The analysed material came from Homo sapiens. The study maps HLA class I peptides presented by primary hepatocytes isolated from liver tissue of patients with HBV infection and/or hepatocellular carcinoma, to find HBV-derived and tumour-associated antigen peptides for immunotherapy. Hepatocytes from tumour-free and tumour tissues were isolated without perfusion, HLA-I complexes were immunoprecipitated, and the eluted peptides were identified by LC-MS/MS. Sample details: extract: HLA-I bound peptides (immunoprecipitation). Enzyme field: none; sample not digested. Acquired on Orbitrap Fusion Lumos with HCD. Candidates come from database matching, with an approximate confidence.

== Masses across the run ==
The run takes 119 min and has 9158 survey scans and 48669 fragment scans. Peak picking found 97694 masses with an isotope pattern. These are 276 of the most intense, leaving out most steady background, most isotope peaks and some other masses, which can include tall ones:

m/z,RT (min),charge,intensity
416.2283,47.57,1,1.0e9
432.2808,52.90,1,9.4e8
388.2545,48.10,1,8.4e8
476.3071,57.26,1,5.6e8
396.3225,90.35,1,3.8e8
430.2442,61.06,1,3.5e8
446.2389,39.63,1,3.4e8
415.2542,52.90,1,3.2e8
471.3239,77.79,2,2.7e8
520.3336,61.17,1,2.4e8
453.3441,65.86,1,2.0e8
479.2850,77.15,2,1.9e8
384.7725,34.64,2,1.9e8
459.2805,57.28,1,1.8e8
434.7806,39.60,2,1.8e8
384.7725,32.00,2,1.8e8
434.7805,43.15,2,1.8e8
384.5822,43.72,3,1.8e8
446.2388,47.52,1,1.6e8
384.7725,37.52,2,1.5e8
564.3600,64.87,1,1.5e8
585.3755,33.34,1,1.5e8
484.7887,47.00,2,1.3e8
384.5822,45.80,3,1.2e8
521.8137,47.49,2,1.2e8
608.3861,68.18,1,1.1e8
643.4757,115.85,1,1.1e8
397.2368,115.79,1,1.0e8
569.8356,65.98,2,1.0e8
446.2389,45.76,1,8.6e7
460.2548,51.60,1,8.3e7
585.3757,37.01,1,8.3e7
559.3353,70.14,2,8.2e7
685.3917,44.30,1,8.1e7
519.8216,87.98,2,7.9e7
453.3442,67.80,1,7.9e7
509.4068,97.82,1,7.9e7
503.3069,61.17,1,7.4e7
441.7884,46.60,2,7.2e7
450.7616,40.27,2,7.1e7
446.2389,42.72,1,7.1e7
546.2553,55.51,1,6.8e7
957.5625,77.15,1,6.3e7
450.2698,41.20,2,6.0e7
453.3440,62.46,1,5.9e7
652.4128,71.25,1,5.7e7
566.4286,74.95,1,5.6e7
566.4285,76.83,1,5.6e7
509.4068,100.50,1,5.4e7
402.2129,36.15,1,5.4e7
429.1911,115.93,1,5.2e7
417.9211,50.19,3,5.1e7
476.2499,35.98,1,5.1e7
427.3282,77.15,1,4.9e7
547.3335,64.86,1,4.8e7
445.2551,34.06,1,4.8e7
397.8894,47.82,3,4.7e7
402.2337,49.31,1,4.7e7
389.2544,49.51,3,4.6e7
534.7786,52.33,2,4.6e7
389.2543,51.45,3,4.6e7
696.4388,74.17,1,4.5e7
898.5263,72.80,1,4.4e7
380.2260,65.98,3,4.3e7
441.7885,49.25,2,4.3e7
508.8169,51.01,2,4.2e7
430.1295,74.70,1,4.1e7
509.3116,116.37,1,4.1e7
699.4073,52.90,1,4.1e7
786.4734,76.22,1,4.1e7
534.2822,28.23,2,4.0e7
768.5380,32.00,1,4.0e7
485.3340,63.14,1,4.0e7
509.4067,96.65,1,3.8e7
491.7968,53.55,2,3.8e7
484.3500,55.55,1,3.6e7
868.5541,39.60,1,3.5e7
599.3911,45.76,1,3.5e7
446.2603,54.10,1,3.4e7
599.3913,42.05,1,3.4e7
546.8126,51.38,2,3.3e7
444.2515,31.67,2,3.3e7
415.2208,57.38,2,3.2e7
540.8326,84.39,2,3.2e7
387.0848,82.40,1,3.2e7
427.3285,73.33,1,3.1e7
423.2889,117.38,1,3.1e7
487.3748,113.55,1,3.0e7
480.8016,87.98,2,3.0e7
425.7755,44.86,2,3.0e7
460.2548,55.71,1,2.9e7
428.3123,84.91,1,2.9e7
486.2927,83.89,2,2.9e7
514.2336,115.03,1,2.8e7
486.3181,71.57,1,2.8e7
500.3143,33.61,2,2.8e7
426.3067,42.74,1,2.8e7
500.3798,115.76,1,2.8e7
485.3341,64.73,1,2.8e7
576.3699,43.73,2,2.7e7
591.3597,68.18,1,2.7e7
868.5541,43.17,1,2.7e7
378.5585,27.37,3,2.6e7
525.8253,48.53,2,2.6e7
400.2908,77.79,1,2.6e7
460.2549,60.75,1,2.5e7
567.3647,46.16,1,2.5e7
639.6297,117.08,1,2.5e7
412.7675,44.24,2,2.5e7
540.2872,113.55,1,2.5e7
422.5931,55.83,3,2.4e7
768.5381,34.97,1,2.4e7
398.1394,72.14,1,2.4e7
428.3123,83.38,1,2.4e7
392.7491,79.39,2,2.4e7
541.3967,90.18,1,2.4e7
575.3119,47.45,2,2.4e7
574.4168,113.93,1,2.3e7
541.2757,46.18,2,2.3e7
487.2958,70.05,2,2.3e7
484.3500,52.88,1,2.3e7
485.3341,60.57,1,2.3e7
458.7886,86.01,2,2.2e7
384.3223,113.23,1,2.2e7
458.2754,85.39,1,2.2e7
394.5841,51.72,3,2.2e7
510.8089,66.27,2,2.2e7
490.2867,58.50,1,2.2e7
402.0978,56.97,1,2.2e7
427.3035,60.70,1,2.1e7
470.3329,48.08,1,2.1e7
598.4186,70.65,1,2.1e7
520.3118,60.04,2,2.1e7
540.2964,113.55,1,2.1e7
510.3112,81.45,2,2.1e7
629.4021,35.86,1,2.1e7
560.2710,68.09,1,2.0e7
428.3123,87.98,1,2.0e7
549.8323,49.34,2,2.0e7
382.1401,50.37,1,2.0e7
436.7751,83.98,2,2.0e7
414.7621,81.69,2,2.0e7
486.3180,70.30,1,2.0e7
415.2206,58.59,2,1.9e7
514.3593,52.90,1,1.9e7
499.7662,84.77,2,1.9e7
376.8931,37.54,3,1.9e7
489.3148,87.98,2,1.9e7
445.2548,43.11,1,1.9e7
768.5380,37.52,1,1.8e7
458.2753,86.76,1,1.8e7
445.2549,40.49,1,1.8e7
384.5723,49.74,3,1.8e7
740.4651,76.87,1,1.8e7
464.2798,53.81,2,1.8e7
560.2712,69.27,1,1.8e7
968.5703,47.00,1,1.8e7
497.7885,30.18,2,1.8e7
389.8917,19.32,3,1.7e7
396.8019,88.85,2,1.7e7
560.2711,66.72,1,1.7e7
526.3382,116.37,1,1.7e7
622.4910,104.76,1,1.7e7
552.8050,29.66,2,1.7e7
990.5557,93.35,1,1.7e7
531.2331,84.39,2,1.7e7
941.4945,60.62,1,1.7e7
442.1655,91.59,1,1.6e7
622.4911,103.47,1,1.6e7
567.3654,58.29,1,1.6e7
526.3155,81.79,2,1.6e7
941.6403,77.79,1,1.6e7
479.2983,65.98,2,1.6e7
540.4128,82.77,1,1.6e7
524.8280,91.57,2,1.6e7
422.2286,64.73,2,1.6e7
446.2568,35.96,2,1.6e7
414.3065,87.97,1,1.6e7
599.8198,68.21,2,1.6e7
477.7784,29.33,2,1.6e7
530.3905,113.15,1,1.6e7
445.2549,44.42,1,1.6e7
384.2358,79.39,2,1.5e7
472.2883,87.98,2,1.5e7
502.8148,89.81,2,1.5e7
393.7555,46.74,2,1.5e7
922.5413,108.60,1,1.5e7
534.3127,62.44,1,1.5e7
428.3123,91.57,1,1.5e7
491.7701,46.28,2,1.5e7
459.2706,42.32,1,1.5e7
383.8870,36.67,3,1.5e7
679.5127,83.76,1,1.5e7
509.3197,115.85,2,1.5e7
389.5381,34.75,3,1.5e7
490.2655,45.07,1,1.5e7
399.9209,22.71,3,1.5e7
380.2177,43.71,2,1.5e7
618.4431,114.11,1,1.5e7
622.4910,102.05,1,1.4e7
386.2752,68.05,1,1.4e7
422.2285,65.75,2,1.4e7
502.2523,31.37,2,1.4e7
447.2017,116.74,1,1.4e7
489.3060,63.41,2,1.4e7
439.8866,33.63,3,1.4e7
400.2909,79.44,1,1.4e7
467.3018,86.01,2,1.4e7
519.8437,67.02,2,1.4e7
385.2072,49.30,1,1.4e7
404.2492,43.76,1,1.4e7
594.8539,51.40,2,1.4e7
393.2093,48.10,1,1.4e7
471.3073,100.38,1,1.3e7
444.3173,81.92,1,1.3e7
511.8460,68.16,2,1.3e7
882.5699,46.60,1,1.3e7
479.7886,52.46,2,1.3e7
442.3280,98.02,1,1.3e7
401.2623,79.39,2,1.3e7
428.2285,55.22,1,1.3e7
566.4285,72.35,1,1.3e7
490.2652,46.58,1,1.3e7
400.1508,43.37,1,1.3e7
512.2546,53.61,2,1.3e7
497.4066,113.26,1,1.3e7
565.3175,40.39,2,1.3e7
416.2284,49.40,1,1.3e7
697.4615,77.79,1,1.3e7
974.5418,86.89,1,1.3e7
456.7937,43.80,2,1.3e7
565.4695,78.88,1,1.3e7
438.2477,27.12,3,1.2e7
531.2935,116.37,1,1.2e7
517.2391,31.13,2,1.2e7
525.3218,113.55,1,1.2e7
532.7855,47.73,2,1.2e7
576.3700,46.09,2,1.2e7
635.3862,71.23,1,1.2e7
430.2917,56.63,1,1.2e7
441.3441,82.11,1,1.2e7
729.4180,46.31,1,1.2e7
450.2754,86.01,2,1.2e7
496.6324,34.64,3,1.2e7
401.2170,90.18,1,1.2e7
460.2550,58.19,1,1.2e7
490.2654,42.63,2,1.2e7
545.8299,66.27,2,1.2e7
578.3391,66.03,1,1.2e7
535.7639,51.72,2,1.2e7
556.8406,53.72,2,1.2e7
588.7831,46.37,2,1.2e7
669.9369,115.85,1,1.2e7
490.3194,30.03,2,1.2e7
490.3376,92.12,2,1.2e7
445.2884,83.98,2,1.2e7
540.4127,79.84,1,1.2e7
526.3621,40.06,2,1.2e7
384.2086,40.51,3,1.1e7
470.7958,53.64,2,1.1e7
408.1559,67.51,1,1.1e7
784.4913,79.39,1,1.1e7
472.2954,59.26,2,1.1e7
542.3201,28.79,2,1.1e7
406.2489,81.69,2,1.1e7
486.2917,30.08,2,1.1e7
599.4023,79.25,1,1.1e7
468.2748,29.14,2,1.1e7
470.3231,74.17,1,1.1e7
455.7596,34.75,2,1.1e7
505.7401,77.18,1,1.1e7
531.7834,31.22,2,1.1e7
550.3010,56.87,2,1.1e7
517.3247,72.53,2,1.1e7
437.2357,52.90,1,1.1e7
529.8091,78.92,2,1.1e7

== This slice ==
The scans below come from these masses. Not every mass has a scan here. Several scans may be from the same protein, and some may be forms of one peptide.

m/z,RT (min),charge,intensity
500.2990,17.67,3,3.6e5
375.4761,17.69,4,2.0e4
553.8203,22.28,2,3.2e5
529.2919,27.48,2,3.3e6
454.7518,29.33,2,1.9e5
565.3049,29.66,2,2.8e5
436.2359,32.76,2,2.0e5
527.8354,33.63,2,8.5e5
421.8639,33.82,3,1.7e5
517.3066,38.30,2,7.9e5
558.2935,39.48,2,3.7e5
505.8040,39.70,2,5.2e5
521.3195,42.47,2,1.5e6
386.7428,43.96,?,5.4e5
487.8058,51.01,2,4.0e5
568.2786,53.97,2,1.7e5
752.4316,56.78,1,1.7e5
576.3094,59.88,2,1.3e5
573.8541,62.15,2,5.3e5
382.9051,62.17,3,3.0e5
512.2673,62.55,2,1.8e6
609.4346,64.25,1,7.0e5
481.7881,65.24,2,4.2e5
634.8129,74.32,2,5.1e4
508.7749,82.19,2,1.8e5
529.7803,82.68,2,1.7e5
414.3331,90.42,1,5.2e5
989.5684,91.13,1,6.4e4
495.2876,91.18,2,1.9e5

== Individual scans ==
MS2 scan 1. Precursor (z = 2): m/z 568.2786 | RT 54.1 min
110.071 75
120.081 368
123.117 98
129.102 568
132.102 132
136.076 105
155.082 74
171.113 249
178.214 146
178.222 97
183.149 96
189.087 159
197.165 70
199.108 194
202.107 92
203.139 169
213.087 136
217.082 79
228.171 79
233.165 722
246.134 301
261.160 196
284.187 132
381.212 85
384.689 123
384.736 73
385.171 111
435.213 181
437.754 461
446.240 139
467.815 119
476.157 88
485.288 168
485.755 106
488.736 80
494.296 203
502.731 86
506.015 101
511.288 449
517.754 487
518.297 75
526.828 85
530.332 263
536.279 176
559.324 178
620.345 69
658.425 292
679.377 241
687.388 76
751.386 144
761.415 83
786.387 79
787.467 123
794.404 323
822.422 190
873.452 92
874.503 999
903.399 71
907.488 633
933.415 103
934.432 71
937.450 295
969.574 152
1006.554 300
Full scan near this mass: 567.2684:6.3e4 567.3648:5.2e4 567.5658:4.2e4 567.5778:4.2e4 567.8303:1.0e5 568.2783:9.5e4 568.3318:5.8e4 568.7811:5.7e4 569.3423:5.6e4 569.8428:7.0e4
Leading candidate: TPDAMKAAM[Oxidation]AL
Probability: 99%
From: Ferritin light chain (FTL, P02792)
Fragment ions: {"y1+": 132.102, "y2+": 203.139, "y6+": 620.345, "y7+": 751.386, "y8+": 822.422, "y9+": 937.450, "y10++": 517.754, "b2+": 199.108, "b4+": 385.171, "b8+": 786.387, "b9+": 933.415, "b10++": 502.731, "y7-CH4SO+": 687.388, "y9-CH4SO+": 873.452, "y10-CH4SO++": 485.755, "b8-H2O++": 384.689, "a2+": 171.113, "precursor-CH4SO++": 536.279}
Likely interfering peptide: KVIDEIYRV [z=2] - b2+ 228.171, y5+ 679.377, y6+ 794.404, y7+ 907.488, y8+ 1006.554

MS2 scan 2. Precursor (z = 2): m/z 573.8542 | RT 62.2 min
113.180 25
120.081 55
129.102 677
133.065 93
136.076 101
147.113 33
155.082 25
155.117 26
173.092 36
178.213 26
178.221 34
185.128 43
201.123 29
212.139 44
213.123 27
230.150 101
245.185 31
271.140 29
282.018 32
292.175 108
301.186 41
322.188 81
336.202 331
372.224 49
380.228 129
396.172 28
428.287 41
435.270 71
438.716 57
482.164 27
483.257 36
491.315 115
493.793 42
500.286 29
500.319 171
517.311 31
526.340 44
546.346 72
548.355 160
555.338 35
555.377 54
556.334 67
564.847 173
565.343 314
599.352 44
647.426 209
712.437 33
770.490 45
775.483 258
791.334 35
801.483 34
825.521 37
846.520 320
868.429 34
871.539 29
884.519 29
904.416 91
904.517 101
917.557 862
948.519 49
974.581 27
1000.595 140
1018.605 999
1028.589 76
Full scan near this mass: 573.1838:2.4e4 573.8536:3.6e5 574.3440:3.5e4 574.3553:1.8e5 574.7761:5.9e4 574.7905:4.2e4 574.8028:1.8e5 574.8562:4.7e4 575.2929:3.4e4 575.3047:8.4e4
Leading candidate: KTAAQVLIRF
Probability: 98%
From: Aldo-keto reductase family 1 member B10 (AKR1B10, O60218)
Fragment ions: {"y2+": 322.188, "y3+": 435.270, "y4+": 548.355, "y5+": 647.426, "y6+": 775.483, "y7+": 846.520, "y8+": 917.557, "y9+": 1018.605, "b2+": 230.150, "b3+": 301.186, "b4+": 372.224, "b5+": 500.286, "b6+": 599.352, "b7+": 712.437, "b8+": 825.521, "b9++": 491.315, "y9-H2O+": 1000.595, "b2-H2O+": 212.139, "b2-NH3+": 213.123, "b5-NH3+": 483.257, "precursor-H2O++": 564.847, "precursor-NH3++": 565.343, "int. TA-H2O": 155.082, "int. TA": 173.092, "int. AAQ": 271.140, "imm(F)": 120.081}
Likely interfering peptide: AEM[Oxidation]DARTILL [z=2] - y2+ 245.185, b7+ 791.334, y7+ 801.483, b8+ 904.416, y8+ 948.519

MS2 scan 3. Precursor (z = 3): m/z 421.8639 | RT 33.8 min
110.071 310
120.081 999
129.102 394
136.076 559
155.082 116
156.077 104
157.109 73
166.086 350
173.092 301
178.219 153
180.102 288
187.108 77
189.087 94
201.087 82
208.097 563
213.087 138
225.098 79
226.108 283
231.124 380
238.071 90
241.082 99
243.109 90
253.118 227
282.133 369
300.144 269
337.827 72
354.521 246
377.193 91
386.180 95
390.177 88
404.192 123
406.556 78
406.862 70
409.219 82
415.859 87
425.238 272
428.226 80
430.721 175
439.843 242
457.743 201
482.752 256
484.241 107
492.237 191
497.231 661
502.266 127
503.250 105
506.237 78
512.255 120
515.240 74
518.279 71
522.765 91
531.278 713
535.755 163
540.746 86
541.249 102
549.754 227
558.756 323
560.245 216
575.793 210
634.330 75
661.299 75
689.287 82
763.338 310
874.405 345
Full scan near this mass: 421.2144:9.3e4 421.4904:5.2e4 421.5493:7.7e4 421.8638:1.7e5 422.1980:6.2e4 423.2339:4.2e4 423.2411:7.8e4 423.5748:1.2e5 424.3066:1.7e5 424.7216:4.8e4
Leading candidate: [Gln->pyro-Glu]-QEYREGKHSF
Probability: 99%
From: Procathepsin L (CTSL, P07711) (or a close relative)
Fragment ions: {"y1+": 166.086, "y2+": 253.118, "y3+": 390.177, "y7++": 430.721, "y8++": 512.255, "b2+": 241.082, "b4+": 560.245, "b5+": 689.287, "b7+": 874.405, "b8++": 506.237, "b9++": 549.754, "y8-H2O++": 503.250, "b8-H2O++": 497.231, "b9-H2O++": 540.746, "a2+": 213.087, "a5+": 661.299, "precursor-H2O+++": 415.859, "imm(H)": 110.071, "imm(F)": 120.081, "imm(Y)": 136.076, "b9-H2O++ iso1": 541.249}

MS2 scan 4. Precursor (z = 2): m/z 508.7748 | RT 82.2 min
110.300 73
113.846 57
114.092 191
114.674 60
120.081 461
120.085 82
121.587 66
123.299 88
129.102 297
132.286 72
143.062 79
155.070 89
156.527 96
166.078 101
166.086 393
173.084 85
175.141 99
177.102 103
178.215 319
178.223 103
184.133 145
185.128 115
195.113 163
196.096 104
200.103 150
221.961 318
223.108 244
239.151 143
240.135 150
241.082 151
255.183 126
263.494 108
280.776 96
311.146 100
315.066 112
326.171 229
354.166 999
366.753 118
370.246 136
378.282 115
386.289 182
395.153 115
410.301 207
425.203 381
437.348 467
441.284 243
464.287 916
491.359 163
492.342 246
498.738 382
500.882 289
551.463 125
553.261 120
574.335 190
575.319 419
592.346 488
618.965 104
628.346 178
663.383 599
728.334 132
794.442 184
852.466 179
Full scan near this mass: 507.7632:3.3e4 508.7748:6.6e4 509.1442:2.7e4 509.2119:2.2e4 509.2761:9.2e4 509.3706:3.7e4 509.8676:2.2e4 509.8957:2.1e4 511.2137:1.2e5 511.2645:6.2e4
Leading candidate: [Gln->pyro-Glu]-QELAQKLGF
Probability: 99%
From: Zinc finger CCCH domain-containing protein 7A (ZC3H7A, Q8IWR0)
Fragment ions: {"y1+": 166.086, "y2+": 223.108, "y4+": 464.287, "y5+": 592.346, "y6+": 663.383, "b2+": 241.082, "b3+": 354.166, "b4+": 425.203, "b5+": 553.261, "b7+": 794.442, "y5-NH3+": 575.319, "a3+": 326.171, "int. LA": 185.128, "int. AQ": 200.103, "int. QKL": 370.246, "int. LAQK": 441.284, "imm(F)": 120.081}

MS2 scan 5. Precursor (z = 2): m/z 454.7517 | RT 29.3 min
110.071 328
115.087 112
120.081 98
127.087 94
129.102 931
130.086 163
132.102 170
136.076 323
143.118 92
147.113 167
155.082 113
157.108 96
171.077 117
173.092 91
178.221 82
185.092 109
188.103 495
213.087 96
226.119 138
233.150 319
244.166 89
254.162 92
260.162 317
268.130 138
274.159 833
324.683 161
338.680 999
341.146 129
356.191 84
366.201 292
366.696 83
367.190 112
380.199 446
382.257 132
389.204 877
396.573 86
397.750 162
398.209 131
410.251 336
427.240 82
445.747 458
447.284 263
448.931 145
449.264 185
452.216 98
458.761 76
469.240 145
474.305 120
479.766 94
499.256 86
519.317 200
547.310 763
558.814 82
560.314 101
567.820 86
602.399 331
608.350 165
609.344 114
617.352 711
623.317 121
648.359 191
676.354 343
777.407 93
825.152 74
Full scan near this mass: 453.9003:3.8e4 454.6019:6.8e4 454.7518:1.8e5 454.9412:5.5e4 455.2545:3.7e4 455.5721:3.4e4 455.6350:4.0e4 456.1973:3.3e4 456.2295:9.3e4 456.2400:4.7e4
Leading candidate: RPGVHETL
Probability: 95%
From: EMILIN-1 (EMILIN1, Q9Y6C2)
Fragment ions: {"y1+": 132.102, "y2+": 233.150, "y4+": 499.256, "b2+": 254.162, "b4+": 410.251, "b5+": 547.310, "b5++": 274.159, "b6+": 676.354, "b6++": 338.680, "b7+": 777.407, "b7++": 389.204, "b7-H2O++": 380.199, "a4+": 382.257, "a5+": 519.317, "a6+": 648.359, "precursor-H2O++": 445.747, "int. PG-CO": 127.087, "int. PG": 155.082, "imm(H)": 110.071}

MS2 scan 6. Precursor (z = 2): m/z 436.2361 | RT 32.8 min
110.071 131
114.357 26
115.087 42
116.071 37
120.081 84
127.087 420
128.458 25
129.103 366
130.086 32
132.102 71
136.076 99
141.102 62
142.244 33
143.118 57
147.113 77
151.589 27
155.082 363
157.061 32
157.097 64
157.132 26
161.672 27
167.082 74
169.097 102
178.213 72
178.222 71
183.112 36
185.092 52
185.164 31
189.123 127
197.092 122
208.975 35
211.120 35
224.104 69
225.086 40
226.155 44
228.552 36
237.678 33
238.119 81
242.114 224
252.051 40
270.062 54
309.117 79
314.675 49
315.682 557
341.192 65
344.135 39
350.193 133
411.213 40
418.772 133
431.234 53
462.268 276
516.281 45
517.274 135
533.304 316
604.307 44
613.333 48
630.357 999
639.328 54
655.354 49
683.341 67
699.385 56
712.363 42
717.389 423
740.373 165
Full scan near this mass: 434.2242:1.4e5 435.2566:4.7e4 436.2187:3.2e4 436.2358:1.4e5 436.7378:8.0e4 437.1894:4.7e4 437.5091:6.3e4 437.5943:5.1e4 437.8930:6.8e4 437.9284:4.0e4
Leading candidate: GPSPASSRL
Probability: 99%
From: Roundabout homolog 4 (ROBO4, Q8WZ75)
Fragment ions: {"y1+": 132.102, "y4+": 462.268, "y5+": 533.304, "y6+": 630.357, "y6++": 315.682, "y7+": 717.389, "b2+": 155.082, "b3+": 242.114, "b8+": 740.373, "y5-NH3+": 516.281, "y6-NH3+": 613.333, "y7-H2O+": 699.385, "y7-H2O++": 350.193, "b3-H2O+": 224.104, "a2+": 127.087, "int. PA-CO": 141.102, "int. PS-CO": 157.097, "int. PS-H2O": 167.082, "int. PA": 169.097, "int. PS": 185.092}

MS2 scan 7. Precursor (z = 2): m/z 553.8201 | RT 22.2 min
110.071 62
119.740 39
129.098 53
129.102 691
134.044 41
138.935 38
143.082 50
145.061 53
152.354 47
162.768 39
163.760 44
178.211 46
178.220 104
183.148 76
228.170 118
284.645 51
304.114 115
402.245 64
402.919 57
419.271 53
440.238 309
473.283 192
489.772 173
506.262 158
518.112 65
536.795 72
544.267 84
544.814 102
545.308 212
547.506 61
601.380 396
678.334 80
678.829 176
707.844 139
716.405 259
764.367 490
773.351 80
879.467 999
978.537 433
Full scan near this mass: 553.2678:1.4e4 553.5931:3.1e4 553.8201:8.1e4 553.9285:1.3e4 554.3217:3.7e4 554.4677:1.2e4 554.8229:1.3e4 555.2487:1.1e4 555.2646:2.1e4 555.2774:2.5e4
Leading candidate: KVYDKAINR
Probability: 99%
From: Nipped-B-like protein (NIPBL, Q6KC79)
Fragment ions: {"y3+": 402.245, "y4+": 473.283, "y5+": 601.380, "y6+": 716.405, "y7+": 879.467, "y7++": 440.238, "y8+": 978.537, "y8++": 489.772, "b2+": 228.170, "b4+": 506.262, "precursor-H2O++": 544.814, "precursor-NH3++": 545.308}

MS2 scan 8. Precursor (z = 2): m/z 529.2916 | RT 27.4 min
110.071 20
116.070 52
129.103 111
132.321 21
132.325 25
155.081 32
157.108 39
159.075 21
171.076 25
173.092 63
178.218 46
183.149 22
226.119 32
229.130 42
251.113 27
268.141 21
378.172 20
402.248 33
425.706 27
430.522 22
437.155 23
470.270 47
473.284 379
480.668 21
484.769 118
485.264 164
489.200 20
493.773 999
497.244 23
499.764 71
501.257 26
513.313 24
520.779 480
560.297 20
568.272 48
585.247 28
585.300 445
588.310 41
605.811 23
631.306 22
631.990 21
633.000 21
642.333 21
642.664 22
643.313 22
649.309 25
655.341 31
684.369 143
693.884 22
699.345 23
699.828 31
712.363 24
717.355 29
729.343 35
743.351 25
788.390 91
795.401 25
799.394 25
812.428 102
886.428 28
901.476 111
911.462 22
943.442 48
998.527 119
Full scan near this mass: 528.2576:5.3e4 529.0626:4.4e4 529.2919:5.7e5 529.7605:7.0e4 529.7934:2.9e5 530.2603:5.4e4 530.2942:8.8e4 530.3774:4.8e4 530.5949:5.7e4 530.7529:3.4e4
Leading candidate: RLAEDVQRA
Probability: 99%
From: EMILIN-1 (EMILIN1, Q9Y6C2)
Fragment ions: {"y4+": 473.284, "y5+": 588.310, "y6+": 717.355, "y7+": 788.390, "y8+": 901.476, "b4+": 470.270, "b5+": 585.300, "b6+": 684.369, "b7+": 812.428, "b8++": 484.769, "y2-NH3+": 229.130, "y6-H2O+": 699.345, "b5-NH3+": 568.272, "b7-NH3+": 795.401, "precursor-NH3++": 520.779}

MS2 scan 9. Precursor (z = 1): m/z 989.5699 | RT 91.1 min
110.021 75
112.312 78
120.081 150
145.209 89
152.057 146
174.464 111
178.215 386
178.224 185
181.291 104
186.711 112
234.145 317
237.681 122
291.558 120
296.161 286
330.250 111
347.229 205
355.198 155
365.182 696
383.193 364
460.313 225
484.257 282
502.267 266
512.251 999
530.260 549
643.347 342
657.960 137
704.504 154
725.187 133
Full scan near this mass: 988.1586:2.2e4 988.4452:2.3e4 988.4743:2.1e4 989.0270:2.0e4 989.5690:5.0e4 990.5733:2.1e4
Leading candidate: [Gln->pyro-Glu]-QIASFLLSK
Probability: 99%
From: Inositol 1,4,5-trisphosphate receptor-interacting protein (ITPRIP, Q8IWB1)
Fragment ions: {"y2+": 234.145, "y3+": 347.229, "y4+": 460.313, "b3+": 296.161, "b4+": 383.193, "b5+": 530.260, "b6+": 643.347, "b4-H2O+": 365.182, "b5-H2O+": 512.251, "a4+": 355.198, "a5+": 502.267, "imm(F)": 120.081}

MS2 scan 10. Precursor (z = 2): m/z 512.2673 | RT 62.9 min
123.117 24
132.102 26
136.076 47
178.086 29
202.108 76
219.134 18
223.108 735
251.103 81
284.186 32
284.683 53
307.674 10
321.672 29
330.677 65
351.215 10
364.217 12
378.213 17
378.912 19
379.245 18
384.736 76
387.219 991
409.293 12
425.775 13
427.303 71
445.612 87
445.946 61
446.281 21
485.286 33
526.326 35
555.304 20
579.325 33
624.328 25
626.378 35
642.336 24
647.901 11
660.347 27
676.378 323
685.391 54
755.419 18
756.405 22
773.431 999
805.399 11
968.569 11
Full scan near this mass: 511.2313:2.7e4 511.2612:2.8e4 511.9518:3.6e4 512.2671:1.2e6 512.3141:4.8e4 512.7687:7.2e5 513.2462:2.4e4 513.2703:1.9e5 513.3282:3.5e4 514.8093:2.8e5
Leading candidate: SYPPRGFSL
Probability: 99%
From: EMILIN-1 (EMILIN1, Q9Y6C2)
Fragment ions: {"y1+": 132.102, "y2+": 219.134, "y5+": 579.325, "y6+": 676.378, "y7+": 773.431, "y7++": 387.219, "b2+": 251.103, "b7+": 805.399, "y7-H2O+": 755.419, "y7-NH3+": 756.405, "y7-H2O++": 378.213, "a2+": 223.108, "int. PPR": 351.215, "int. PPRGF": 555.304, "int. PPRGFS": 642.336, "imm(Y)": 136.076}

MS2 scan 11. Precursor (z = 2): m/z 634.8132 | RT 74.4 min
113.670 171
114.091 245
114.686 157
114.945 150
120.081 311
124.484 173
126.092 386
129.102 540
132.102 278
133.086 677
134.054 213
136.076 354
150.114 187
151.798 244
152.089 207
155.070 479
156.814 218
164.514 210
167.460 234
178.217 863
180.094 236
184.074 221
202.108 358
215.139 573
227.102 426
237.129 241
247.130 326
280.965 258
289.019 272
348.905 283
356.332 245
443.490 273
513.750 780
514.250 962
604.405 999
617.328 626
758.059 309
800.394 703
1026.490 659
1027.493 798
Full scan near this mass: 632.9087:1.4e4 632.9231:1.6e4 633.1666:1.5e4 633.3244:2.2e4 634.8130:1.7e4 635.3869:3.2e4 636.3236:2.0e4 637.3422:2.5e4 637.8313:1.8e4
Leading candidate: unassigned

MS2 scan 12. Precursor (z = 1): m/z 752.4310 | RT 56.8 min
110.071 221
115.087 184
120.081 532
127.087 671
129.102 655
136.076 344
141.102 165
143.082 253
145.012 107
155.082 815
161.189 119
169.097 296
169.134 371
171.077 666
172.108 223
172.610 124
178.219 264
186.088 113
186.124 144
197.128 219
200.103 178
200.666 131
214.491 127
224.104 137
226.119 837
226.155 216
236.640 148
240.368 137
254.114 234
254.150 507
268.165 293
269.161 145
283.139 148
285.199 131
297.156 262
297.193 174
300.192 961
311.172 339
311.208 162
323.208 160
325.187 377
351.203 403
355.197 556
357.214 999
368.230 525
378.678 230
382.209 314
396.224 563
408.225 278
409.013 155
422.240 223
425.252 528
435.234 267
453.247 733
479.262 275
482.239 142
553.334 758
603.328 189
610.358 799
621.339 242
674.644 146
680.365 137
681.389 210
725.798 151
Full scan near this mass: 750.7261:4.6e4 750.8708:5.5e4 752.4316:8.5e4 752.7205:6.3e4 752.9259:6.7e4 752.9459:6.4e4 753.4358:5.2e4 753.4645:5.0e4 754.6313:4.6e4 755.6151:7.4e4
Leading candidate: AAGPVGPAL
Probability: 98%
From: Phosphatidylinositol 3-kinase regulatory subunit beta (PIK3R2, O00459)
Fragment ions: {"y3+": 300.192, "y4+": 357.214, "y6+": 553.334, "y7+": 610.358, "y8+": 681.389, "b2+": 143.082, "b3+": 200.103, "b4+": 297.156, "b5+": 396.224, "b6+": 453.247, "b8+": 621.339, "b6-H2O+": 435.234, "b8-H2O+": 603.328, "a2+": 115.087, "a3+": 172.108, "a4+": 269.161, "a5+": 368.230, "a6+": 425.252, "int. AGP": 226.119, "int. GPV": 254.150, "int. GPVG": 311.172, "int. AGPV": 325.187, "int. PVGP": 351.203, "int. PVGPA": 422.240}

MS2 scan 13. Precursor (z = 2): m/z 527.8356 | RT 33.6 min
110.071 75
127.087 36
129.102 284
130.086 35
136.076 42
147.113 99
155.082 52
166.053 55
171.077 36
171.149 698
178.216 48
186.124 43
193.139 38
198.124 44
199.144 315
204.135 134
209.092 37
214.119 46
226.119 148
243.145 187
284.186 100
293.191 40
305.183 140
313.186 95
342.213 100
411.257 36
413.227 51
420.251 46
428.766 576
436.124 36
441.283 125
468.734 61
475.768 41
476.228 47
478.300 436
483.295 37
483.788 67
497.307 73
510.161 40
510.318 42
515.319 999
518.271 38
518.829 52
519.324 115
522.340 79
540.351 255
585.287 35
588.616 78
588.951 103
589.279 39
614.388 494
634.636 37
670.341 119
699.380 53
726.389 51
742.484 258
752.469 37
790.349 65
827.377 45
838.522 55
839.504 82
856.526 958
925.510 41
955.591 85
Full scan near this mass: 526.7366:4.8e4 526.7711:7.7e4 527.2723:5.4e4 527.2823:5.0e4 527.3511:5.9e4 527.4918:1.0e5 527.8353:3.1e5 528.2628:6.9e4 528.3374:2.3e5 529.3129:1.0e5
Leading candidate: VVNKVPLTGK
Probability: 99%
From: Transmembrane protein 263 (TMEM263, Q8WUH6)
Fragment ions: {"y1+": 147.113, "y2+": 204.135, "y3+": 305.183, "y5+": 515.319, "y6+": 614.388, "y7+": 742.484, "y8+": 856.526, "y8++": 428.766, "y9+": 955.591, "y9++": 478.300, "b2+": 199.144, "b3+": 313.186, "b4+": 441.283, "b5+": 540.351, "y1-H2O+": 129.102, "y1-NH3+": 130.086, "y2-H2O+": 186.124, "y5-H2O+": 497.307, "y8-H2O+": 838.522, "y8-NH3+": 839.504, "y8-NH3++": 420.251, "b5-H2O+": 522.340, "a2+": 171.149, "precursor-H2O++": 518.829, "precursor-NH3++": 519.324, "int. VN": 214.119, "int. NK": 243.145, "int. VNK": 342.213}

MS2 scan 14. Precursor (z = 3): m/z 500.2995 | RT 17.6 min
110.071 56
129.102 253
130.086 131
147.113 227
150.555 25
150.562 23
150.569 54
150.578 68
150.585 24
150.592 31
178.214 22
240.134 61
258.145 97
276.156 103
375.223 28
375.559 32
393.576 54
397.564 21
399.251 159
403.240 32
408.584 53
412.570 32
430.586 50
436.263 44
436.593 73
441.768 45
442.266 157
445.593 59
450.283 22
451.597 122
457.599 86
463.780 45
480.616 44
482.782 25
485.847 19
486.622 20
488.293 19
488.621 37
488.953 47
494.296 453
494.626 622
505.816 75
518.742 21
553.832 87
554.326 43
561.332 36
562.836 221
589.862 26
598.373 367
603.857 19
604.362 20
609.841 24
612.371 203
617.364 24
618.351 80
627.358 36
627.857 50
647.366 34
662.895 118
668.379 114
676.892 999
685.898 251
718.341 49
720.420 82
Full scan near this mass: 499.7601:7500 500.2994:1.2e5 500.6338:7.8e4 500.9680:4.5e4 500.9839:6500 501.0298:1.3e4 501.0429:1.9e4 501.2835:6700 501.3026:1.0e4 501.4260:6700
Leading candidate: RLRKQAEKNVEK
Probability: 90%
From: Large ribosomal subunit protein uL13 (RPL13A, P40429)
Fragment ions: {"y1+": 147.113, "y2+": 276.156, "y3+": 375.223, "y5+": 617.364, "b7++": 441.768, "b8++": 505.816, "b9++": 562.836, "b10++": 612.371, "b11++": 676.892, "y1-H2O+": 129.102, "y1-NH3+": 130.086, "y2-H2O+": 258.145, "y11-H2O++": 662.895, "b9-H2O++": 553.832, "b9-NH3++": 554.326, "b10-NH3++": 603.857, "b11-NH3++": 668.379, "precursor-H2O+++": 494.296, "precursor-NH3+++": 494.626, "b10-NH3++ iso1": 604.362}

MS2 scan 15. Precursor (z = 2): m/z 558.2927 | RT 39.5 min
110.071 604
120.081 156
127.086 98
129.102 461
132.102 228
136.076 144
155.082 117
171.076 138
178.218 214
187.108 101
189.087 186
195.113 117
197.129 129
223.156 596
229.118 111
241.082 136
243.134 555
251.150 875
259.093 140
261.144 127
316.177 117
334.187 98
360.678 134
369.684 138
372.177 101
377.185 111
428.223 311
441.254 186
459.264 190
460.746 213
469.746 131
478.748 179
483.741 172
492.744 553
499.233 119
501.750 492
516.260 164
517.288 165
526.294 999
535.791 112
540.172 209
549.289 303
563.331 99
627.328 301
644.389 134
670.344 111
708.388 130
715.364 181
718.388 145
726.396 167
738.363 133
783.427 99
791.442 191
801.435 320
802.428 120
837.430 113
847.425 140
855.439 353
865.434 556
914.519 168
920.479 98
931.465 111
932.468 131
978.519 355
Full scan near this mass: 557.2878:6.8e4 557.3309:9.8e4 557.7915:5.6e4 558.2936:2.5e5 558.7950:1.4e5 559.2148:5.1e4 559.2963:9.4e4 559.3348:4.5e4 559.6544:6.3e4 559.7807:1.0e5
Leading candidate: HLM[Oxidation]TKVEEL
Probability: 99%
From: FK506-binding protein 15 (FKBP15, Q5T1M5)
Fragment ions: {"y1+": 132.102, "y2+": 261.144, "y7+": 865.434, "y8+": 978.519, "b2+": 251.150, "b4+": 499.233, "b5+": 627.328, "b6+": 726.396, "b7+": 855.439, "b7++": 428.223, "b8++": 492.744, "y2-H2O+": 243.134, "y3-H2O+": 372.177, "y7-CH4SO+": 801.435, "y7-H2O+": 847.425, "y8-CH4SO+": 914.519, "b3-CH4SO+": 334.187, "b5-CH4SO+": 563.331, "b6-H2O+": 708.388, "b7-CH4SO+": 791.442, "b7-H2O+": 837.430, "b8-CH4SO+": 920.479, "b8-H2O++": 483.741, "a2+": 223.156, "precursor-CH4SO++": 526.294, "precursor-H2O++": 549.289, "int. VE": 229.118, "int. EE-H2O": 241.082, "int. EE": 259.093, "int. M[Oxidation]TK": 377.185, "imm(H)": 110.071}

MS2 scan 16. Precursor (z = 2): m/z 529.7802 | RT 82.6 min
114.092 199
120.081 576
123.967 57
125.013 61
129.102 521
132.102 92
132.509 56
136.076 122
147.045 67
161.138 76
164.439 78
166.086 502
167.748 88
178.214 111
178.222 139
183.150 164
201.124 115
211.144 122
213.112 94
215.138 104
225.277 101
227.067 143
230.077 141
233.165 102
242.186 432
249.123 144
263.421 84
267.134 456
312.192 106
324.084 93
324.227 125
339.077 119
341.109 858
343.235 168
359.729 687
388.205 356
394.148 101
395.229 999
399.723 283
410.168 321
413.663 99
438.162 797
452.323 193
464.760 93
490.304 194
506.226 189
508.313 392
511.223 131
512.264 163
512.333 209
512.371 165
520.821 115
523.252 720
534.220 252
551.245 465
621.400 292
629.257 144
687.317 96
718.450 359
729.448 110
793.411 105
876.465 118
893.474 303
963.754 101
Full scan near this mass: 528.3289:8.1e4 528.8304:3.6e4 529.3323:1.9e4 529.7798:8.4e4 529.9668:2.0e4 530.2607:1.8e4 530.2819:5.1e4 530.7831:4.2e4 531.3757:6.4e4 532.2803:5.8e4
Leading candidate: [Gln->pyro-Glu]-QDNPLLKTF
Probability: 99%
From: Lysine-specific demethylase 3B (KDM3B, Q7LBC6)
Fragment ions: {"y1+": 166.086, "y2+": 267.134, "y3+": 395.229, "y4+": 508.313, "y5+": 621.400, "y6+": 718.450, "y6++": 359.729, "b2+": 227.067, "b3+": 341.109, "b4+": 438.162, "b5+": 551.245, "b8+": 893.474, "y2-H2O+": 249.123, "y4-H2O+": 490.304, "b3-NH3+": 324.084, "b5-NH3+": 534.220, "b7-NH3++": 388.205, "a4+": 410.168, "a5+": 523.252, "int. PL-CO": 183.150, "int. PL": 211.144, "int. DN": 230.077, "int. LK": 242.186, "int. PLL": 324.227, "int. LKT": 343.235, "int. PLLK": 452.323, "imm(F)": 120.081}

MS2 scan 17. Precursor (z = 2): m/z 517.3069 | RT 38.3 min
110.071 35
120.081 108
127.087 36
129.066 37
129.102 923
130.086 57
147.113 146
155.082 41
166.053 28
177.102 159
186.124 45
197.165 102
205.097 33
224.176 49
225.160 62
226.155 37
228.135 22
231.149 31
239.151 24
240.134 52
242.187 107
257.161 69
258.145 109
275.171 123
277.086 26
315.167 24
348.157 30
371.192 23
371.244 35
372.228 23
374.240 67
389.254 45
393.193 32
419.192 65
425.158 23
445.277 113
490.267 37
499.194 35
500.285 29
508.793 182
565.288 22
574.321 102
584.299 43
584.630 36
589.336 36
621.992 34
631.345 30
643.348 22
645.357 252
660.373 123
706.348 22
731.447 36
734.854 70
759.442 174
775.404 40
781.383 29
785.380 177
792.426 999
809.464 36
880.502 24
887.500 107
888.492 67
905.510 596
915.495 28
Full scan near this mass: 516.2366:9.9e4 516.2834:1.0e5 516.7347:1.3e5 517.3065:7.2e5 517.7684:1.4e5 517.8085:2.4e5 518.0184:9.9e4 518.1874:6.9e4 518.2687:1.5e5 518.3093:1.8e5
Leading candidate: KLFAEAVQK
Probability: 99%
From: Carbamoyl-phosphate synthase [ammonia], mitochondrial (CPS1, P31327)
Fragment ions: {"y1+": 147.113, "y2+": 275.171, "y3+": 374.240, "y4+": 445.277, "y5+": 574.321, "y6+": 645.357, "y7+": 792.426, "y8+": 905.510, "b2+": 242.187, "b3+": 389.254, "b5+": 589.336, "b6+": 660.373, "b7+": 759.442, "b8+": 887.500, "y1-H2O+": 129.102, "y1-NH3+": 130.086, "y2-H2O+": 257.161, "y2-NH3+": 258.145, "y7-NH3+": 775.404, "b2-H2O+": 224.176, "b2-NH3+": 225.160, "b3-H2O+": 371.244, "b3-NH3+": 372.228, "b6-NH3+": 643.348, "a7+": 731.447, "precursor-NH3++": 508.793, "int. VQ": 228.135, "int. FAE": 348.157, "int. AEAV": 371.192, "int. FAEA": 419.192, "imm(F)": 120.081}

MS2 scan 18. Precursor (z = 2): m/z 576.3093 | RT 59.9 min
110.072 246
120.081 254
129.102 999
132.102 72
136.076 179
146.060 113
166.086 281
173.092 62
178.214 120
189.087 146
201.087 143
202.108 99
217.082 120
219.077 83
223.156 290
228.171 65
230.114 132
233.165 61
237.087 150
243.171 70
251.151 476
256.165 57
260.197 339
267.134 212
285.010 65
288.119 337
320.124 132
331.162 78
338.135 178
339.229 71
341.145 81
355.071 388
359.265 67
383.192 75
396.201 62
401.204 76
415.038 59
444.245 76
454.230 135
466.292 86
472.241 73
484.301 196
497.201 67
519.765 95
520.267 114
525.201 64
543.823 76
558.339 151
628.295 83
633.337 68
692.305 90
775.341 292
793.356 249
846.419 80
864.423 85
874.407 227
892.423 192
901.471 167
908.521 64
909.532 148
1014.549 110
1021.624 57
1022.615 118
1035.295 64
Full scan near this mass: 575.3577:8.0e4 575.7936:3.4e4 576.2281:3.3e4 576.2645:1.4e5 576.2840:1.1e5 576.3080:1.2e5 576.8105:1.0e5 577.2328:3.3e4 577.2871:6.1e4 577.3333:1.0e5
Leading candidate: HLYDYTVKL
Probability: 99%
From: Huntingtin-interacting protein 1 (HIP1, O00291)
Fragment ions: {"y1+": 132.102, "y2+": 260.197, "y3+": 359.265, "y7+": 901.471, "y8+": 1014.549, "b2+": 251.151, "b5+": 692.305, "b6+": 793.356, "b7+": 892.423, "y2-NH3+": 243.171, "b3-H2O+": 396.201, "b6-H2O+": 775.341, "b7-H2O+": 874.407, "a2+": 223.156, "a7+": 864.423, "imm(H)": 110.072, "imm(Y)": 136.076}

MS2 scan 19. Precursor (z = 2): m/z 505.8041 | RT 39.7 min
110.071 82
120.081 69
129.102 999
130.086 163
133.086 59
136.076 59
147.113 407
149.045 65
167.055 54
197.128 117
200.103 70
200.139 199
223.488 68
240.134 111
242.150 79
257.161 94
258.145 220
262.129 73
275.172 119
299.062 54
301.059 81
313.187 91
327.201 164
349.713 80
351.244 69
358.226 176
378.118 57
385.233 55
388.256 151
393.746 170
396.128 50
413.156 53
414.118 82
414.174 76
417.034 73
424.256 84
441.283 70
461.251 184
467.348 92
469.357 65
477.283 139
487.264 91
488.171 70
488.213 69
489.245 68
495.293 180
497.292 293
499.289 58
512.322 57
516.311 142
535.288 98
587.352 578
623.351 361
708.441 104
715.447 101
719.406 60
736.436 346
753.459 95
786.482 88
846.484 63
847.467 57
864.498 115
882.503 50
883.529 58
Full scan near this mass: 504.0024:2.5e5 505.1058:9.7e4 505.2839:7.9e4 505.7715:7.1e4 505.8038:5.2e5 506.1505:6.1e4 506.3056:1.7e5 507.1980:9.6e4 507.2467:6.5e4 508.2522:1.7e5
Leading candidate: [Gln->pyro-Glu]-QLAKAQLQK
Probability: 99%
From: Clathrin heavy chain 1 (CLTC, Q00610)
Fragment ions: {"y1+": 147.113, "y2+": 275.172, "y3+": 388.256, "y4+": 516.311, "y5+": 587.352, "y6+": 715.447, "y6++": 358.226, "y7+": 786.482, "y7++": 393.746, "b4+": 424.256, "b5+": 495.293, "b6+": 623.351, "b7+": 736.436, "b8+": 864.498, "y1-H2O+": 129.102, "y1-NH3+": 130.086, "y2-H2O+": 257.161, "y2-NH3+": 258.145, "y4-NH3+": 499.289, "y6-NH3++": 349.713, "y7-NH3++": 385.233, "b5-H2O+": 477.283, "b7-NH3+": 719.406, "b8-H2O+": 846.484, "b8-NH3+": 847.467, "a2+": 197.128, "a7+": 708.441, "precursor-NH3++": 497.292, "int. AQ": 200.103, "int. AK": 200.139, "int. QL": 242.150, "int. AQL": 313.187, "int. KAQL": 441.283}

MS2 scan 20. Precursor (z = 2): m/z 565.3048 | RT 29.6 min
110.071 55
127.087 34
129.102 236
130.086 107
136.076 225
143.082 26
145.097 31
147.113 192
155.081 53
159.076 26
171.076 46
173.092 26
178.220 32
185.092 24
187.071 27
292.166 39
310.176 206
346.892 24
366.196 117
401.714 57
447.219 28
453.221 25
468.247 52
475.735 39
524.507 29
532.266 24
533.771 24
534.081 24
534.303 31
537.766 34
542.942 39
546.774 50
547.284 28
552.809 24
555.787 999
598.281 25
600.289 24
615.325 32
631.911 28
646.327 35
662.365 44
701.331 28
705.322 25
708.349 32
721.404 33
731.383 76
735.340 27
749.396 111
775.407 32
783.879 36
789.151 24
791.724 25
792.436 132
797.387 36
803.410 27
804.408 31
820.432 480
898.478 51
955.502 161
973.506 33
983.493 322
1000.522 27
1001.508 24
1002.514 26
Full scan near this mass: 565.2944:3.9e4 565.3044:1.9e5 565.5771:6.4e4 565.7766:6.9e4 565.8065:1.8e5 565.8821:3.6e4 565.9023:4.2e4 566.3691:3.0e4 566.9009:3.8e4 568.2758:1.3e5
Leading candidate: RLYTQSAYK
Probability: 99%
From: Pre-mRNA-splicing factor ATP-dependent RNA helicase PRP16 (DHX38, Q92620)
Fragment ions: {"y1+": 147.113, "y2+": 310.176, "y4+": 468.247, "y8+": 973.506, "b4+": 534.303, "b5+": 662.365, "b6+": 749.396, "b7+": 820.432, "b8+": 983.493, "y1-H2O+": 129.102, "y1-NH3+": 130.086, "y2-H2O+": 292.166, "y8-H2O+": 955.502, "b6-H2O+": 731.383, "b6-H2O++": 366.196, "b7-NH3+": 803.410, "b7-H2O++": 401.714, "a6+": 721.404, "a7+": 792.436, "int. SA": 159.076, "imm(Y)": 136.076}

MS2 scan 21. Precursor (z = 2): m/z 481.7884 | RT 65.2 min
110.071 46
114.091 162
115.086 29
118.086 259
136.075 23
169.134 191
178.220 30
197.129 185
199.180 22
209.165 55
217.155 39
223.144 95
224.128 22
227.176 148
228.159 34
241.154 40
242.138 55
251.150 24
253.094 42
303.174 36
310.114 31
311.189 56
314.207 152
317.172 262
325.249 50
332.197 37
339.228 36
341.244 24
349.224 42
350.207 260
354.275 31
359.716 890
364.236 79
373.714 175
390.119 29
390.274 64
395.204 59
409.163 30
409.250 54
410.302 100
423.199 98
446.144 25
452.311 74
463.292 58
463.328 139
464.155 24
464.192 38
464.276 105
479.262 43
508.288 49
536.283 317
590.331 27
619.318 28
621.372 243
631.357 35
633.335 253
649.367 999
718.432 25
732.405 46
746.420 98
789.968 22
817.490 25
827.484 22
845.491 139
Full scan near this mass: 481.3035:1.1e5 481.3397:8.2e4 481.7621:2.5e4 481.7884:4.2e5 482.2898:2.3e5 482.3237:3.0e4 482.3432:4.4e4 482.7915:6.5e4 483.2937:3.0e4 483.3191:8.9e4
Leading candidate: LLHDGIPVV
Probability: 99%
From: Apoptotic protease-activating factor 1 (APAF1, O14727)
Fragment ions: {"y1+": 118.086, "y2+": 217.155, "y3+": 314.207, "b2+": 227.176, "b3+": 364.236, "b4+": 479.262, "b5+": 536.283, "b6+": 649.367, "b7+": 746.420, "b7++": 373.714, "b8+": 845.491, "b2-H2O+": 209.165, "b6-H2O+": 631.357, "b8-H2O+": 827.484, "a2+": 199.180, "a5+": 508.288, "a6+": 621.372, "a8+": 817.490, "int. HDG": 310.114, "int. LHDG": 423.199, "imm(H)": 110.071}

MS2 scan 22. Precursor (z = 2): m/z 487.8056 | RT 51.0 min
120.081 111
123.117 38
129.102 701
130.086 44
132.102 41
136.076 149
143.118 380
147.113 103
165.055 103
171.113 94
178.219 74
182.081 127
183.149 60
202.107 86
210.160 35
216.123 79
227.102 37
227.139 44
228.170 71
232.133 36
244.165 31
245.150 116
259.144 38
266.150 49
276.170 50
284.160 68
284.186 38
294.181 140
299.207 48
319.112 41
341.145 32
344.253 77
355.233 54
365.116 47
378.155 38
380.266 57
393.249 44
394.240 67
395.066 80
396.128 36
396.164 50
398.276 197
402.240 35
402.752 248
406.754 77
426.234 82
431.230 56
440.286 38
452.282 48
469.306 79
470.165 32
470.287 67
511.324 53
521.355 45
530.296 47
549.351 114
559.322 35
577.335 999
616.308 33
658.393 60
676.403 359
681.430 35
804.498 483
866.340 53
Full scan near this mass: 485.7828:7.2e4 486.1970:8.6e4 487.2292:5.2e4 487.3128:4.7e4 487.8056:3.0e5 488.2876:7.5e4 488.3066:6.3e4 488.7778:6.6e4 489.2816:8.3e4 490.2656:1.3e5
Leading candidate: AVKVPSVFK
Probability: 99%
From: Polyamine-transporting ATPase 13A3 (ATP13A3, Q9H7F0)
Fragment ions: {"y1+": 147.113, "y2+": 294.181, "y3+": 393.249, "y5+": 577.335, "y6+": 676.403, "y7+": 804.498, "y7++": 402.752, "y8++": 452.282, "b2+": 171.113, "b3+": 299.207, "b4+": 398.276, "b7+": 681.430, "y1-H2O+": 129.102, "y1-NH3+": 130.086, "y2-H2O+": 276.170, "y4-NH3++": 232.133, "y5-H2O+": 559.322, "y6-H2O+": 658.393, "y7-NH3++": 394.240, "b4-H2O+": 380.266, "a2+": 143.118, "int. VK": 228.170, "int. VPS-H2O": 266.150, "int. VPS": 284.160, "int. PSVF": 431.230, "imm(F)": 120.081}

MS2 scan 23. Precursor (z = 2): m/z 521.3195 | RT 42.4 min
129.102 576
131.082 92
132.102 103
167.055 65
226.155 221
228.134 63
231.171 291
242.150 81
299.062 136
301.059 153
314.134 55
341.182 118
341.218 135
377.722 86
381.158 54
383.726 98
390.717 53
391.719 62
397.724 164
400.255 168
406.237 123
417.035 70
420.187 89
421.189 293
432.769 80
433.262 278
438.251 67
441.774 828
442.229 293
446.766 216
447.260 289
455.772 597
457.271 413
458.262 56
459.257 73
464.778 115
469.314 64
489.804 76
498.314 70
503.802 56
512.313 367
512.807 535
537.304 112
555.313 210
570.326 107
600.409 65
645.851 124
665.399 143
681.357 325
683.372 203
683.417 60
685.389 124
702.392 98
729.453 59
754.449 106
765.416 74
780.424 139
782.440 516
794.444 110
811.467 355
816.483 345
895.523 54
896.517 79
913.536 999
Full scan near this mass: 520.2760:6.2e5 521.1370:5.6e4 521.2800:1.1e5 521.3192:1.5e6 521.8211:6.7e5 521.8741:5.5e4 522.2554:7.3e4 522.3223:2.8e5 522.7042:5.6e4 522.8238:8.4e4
Leading candidate: KPSEKIQVL
Probability: 99%
From: Platelet glycoprotein 4 (CD36, P16671)
Fragment ions: {"y1+": 132.102, "y2+": 231.171, "y5+": 600.409, "y6+": 729.453, "y7+": 816.483, "y8+": 913.536, "y8++": 457.271, "b2+": 226.155, "b4+": 442.229, "b5+": 570.326, "b7+": 811.467, "b7++": 406.237, "b8++": 455.772, "y3-H2O+": 341.218, "y8-H2O+": 895.523, "y8-NH3+": 896.517, "b6-H2O+": 665.399, "b7-NH3+": 794.444, "b7-NH3++": 397.724, "b8-H2O++": 446.766, "b8-NH3++": 447.260, "precursor-H2O++": 512.313, "precursor-NH3++": 512.807, "int. QV": 228.134, "int. IQ": 242.150, "int. PSE": 314.134, "int. SEKI": 458.262, "int. KIQV": 469.314, "int. PSEKI": 555.313, "int. PSEKIQ": 683.372}

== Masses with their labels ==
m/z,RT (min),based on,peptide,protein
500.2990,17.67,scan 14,RLRKQAEKNVEK,RPL13A
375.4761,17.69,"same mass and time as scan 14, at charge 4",RLRKQAEKNVEK,RPL13A
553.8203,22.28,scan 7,KVYDKAINR,NIPBL
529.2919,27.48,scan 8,RLAEDVQRA,EMILIN1
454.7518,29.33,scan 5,RPGVHETL,EMILIN1
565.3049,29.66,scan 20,RLYTQSAYK,DHX38
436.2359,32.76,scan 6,GPSPASSRL,ROBO4
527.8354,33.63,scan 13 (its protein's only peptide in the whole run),VVNKVPLTGK,TMEM263 (rests on one peptide)
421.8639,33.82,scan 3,[Gln->pyro-Glu]-QEYREGKHSF,CTSL (or a close relative)
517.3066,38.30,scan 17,KLFAEAVQK,CPS1
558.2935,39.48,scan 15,HLM[Oxidation]TKVEEL,FKBP15
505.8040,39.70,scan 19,[Gln->pyro-Glu]-QLAKAQLQK,CLTC
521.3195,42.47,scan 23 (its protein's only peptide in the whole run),KPSEKIQVL,CD36 (rests on one peptide)
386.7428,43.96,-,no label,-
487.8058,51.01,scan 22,AVKVPSVFK,ATP13A3
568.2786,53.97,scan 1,TPDAMKAAM[Oxidation]AL,FTL
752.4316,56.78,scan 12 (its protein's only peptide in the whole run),AAGPVGPAL,PIK3R2 (rests on one peptide)
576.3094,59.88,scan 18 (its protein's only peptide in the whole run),HLYDYTVKL,HIP1 (rests on one peptide)
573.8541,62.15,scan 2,KTAAQVLIRF,AKR1B10
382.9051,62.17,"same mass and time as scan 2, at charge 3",KTAAQVLIRF,AKR1B10
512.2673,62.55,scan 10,SYPPRGFSL,EMILIN1
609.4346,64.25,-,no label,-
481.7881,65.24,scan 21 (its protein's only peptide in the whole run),LLHDGIPVV,APAF1 (rests on one peptide)
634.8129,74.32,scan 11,no label,-
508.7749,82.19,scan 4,[Gln->pyro-Glu]-QELAQKLGF,ZC3H7A
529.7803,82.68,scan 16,[Gln->pyro-Glu]-QDNPLLKTF,KDM3B
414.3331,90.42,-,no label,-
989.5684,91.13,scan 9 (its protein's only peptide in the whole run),[Gln->pyro-Glu]-QIASFLLSK,ITPRIP (rests on one peptide)
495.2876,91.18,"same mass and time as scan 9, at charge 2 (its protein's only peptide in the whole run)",[Gln->pyro-Glu]-QIASFLLSK,ITPRIP (rests on one peptide)

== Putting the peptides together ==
- Scans 5, 8 and 10: 3 peptides of EMILIN-1 (EMILIN1, Q9Y6C2). These scans cover residues 23-31, 205-213 and 230-237 of its 1016 residues.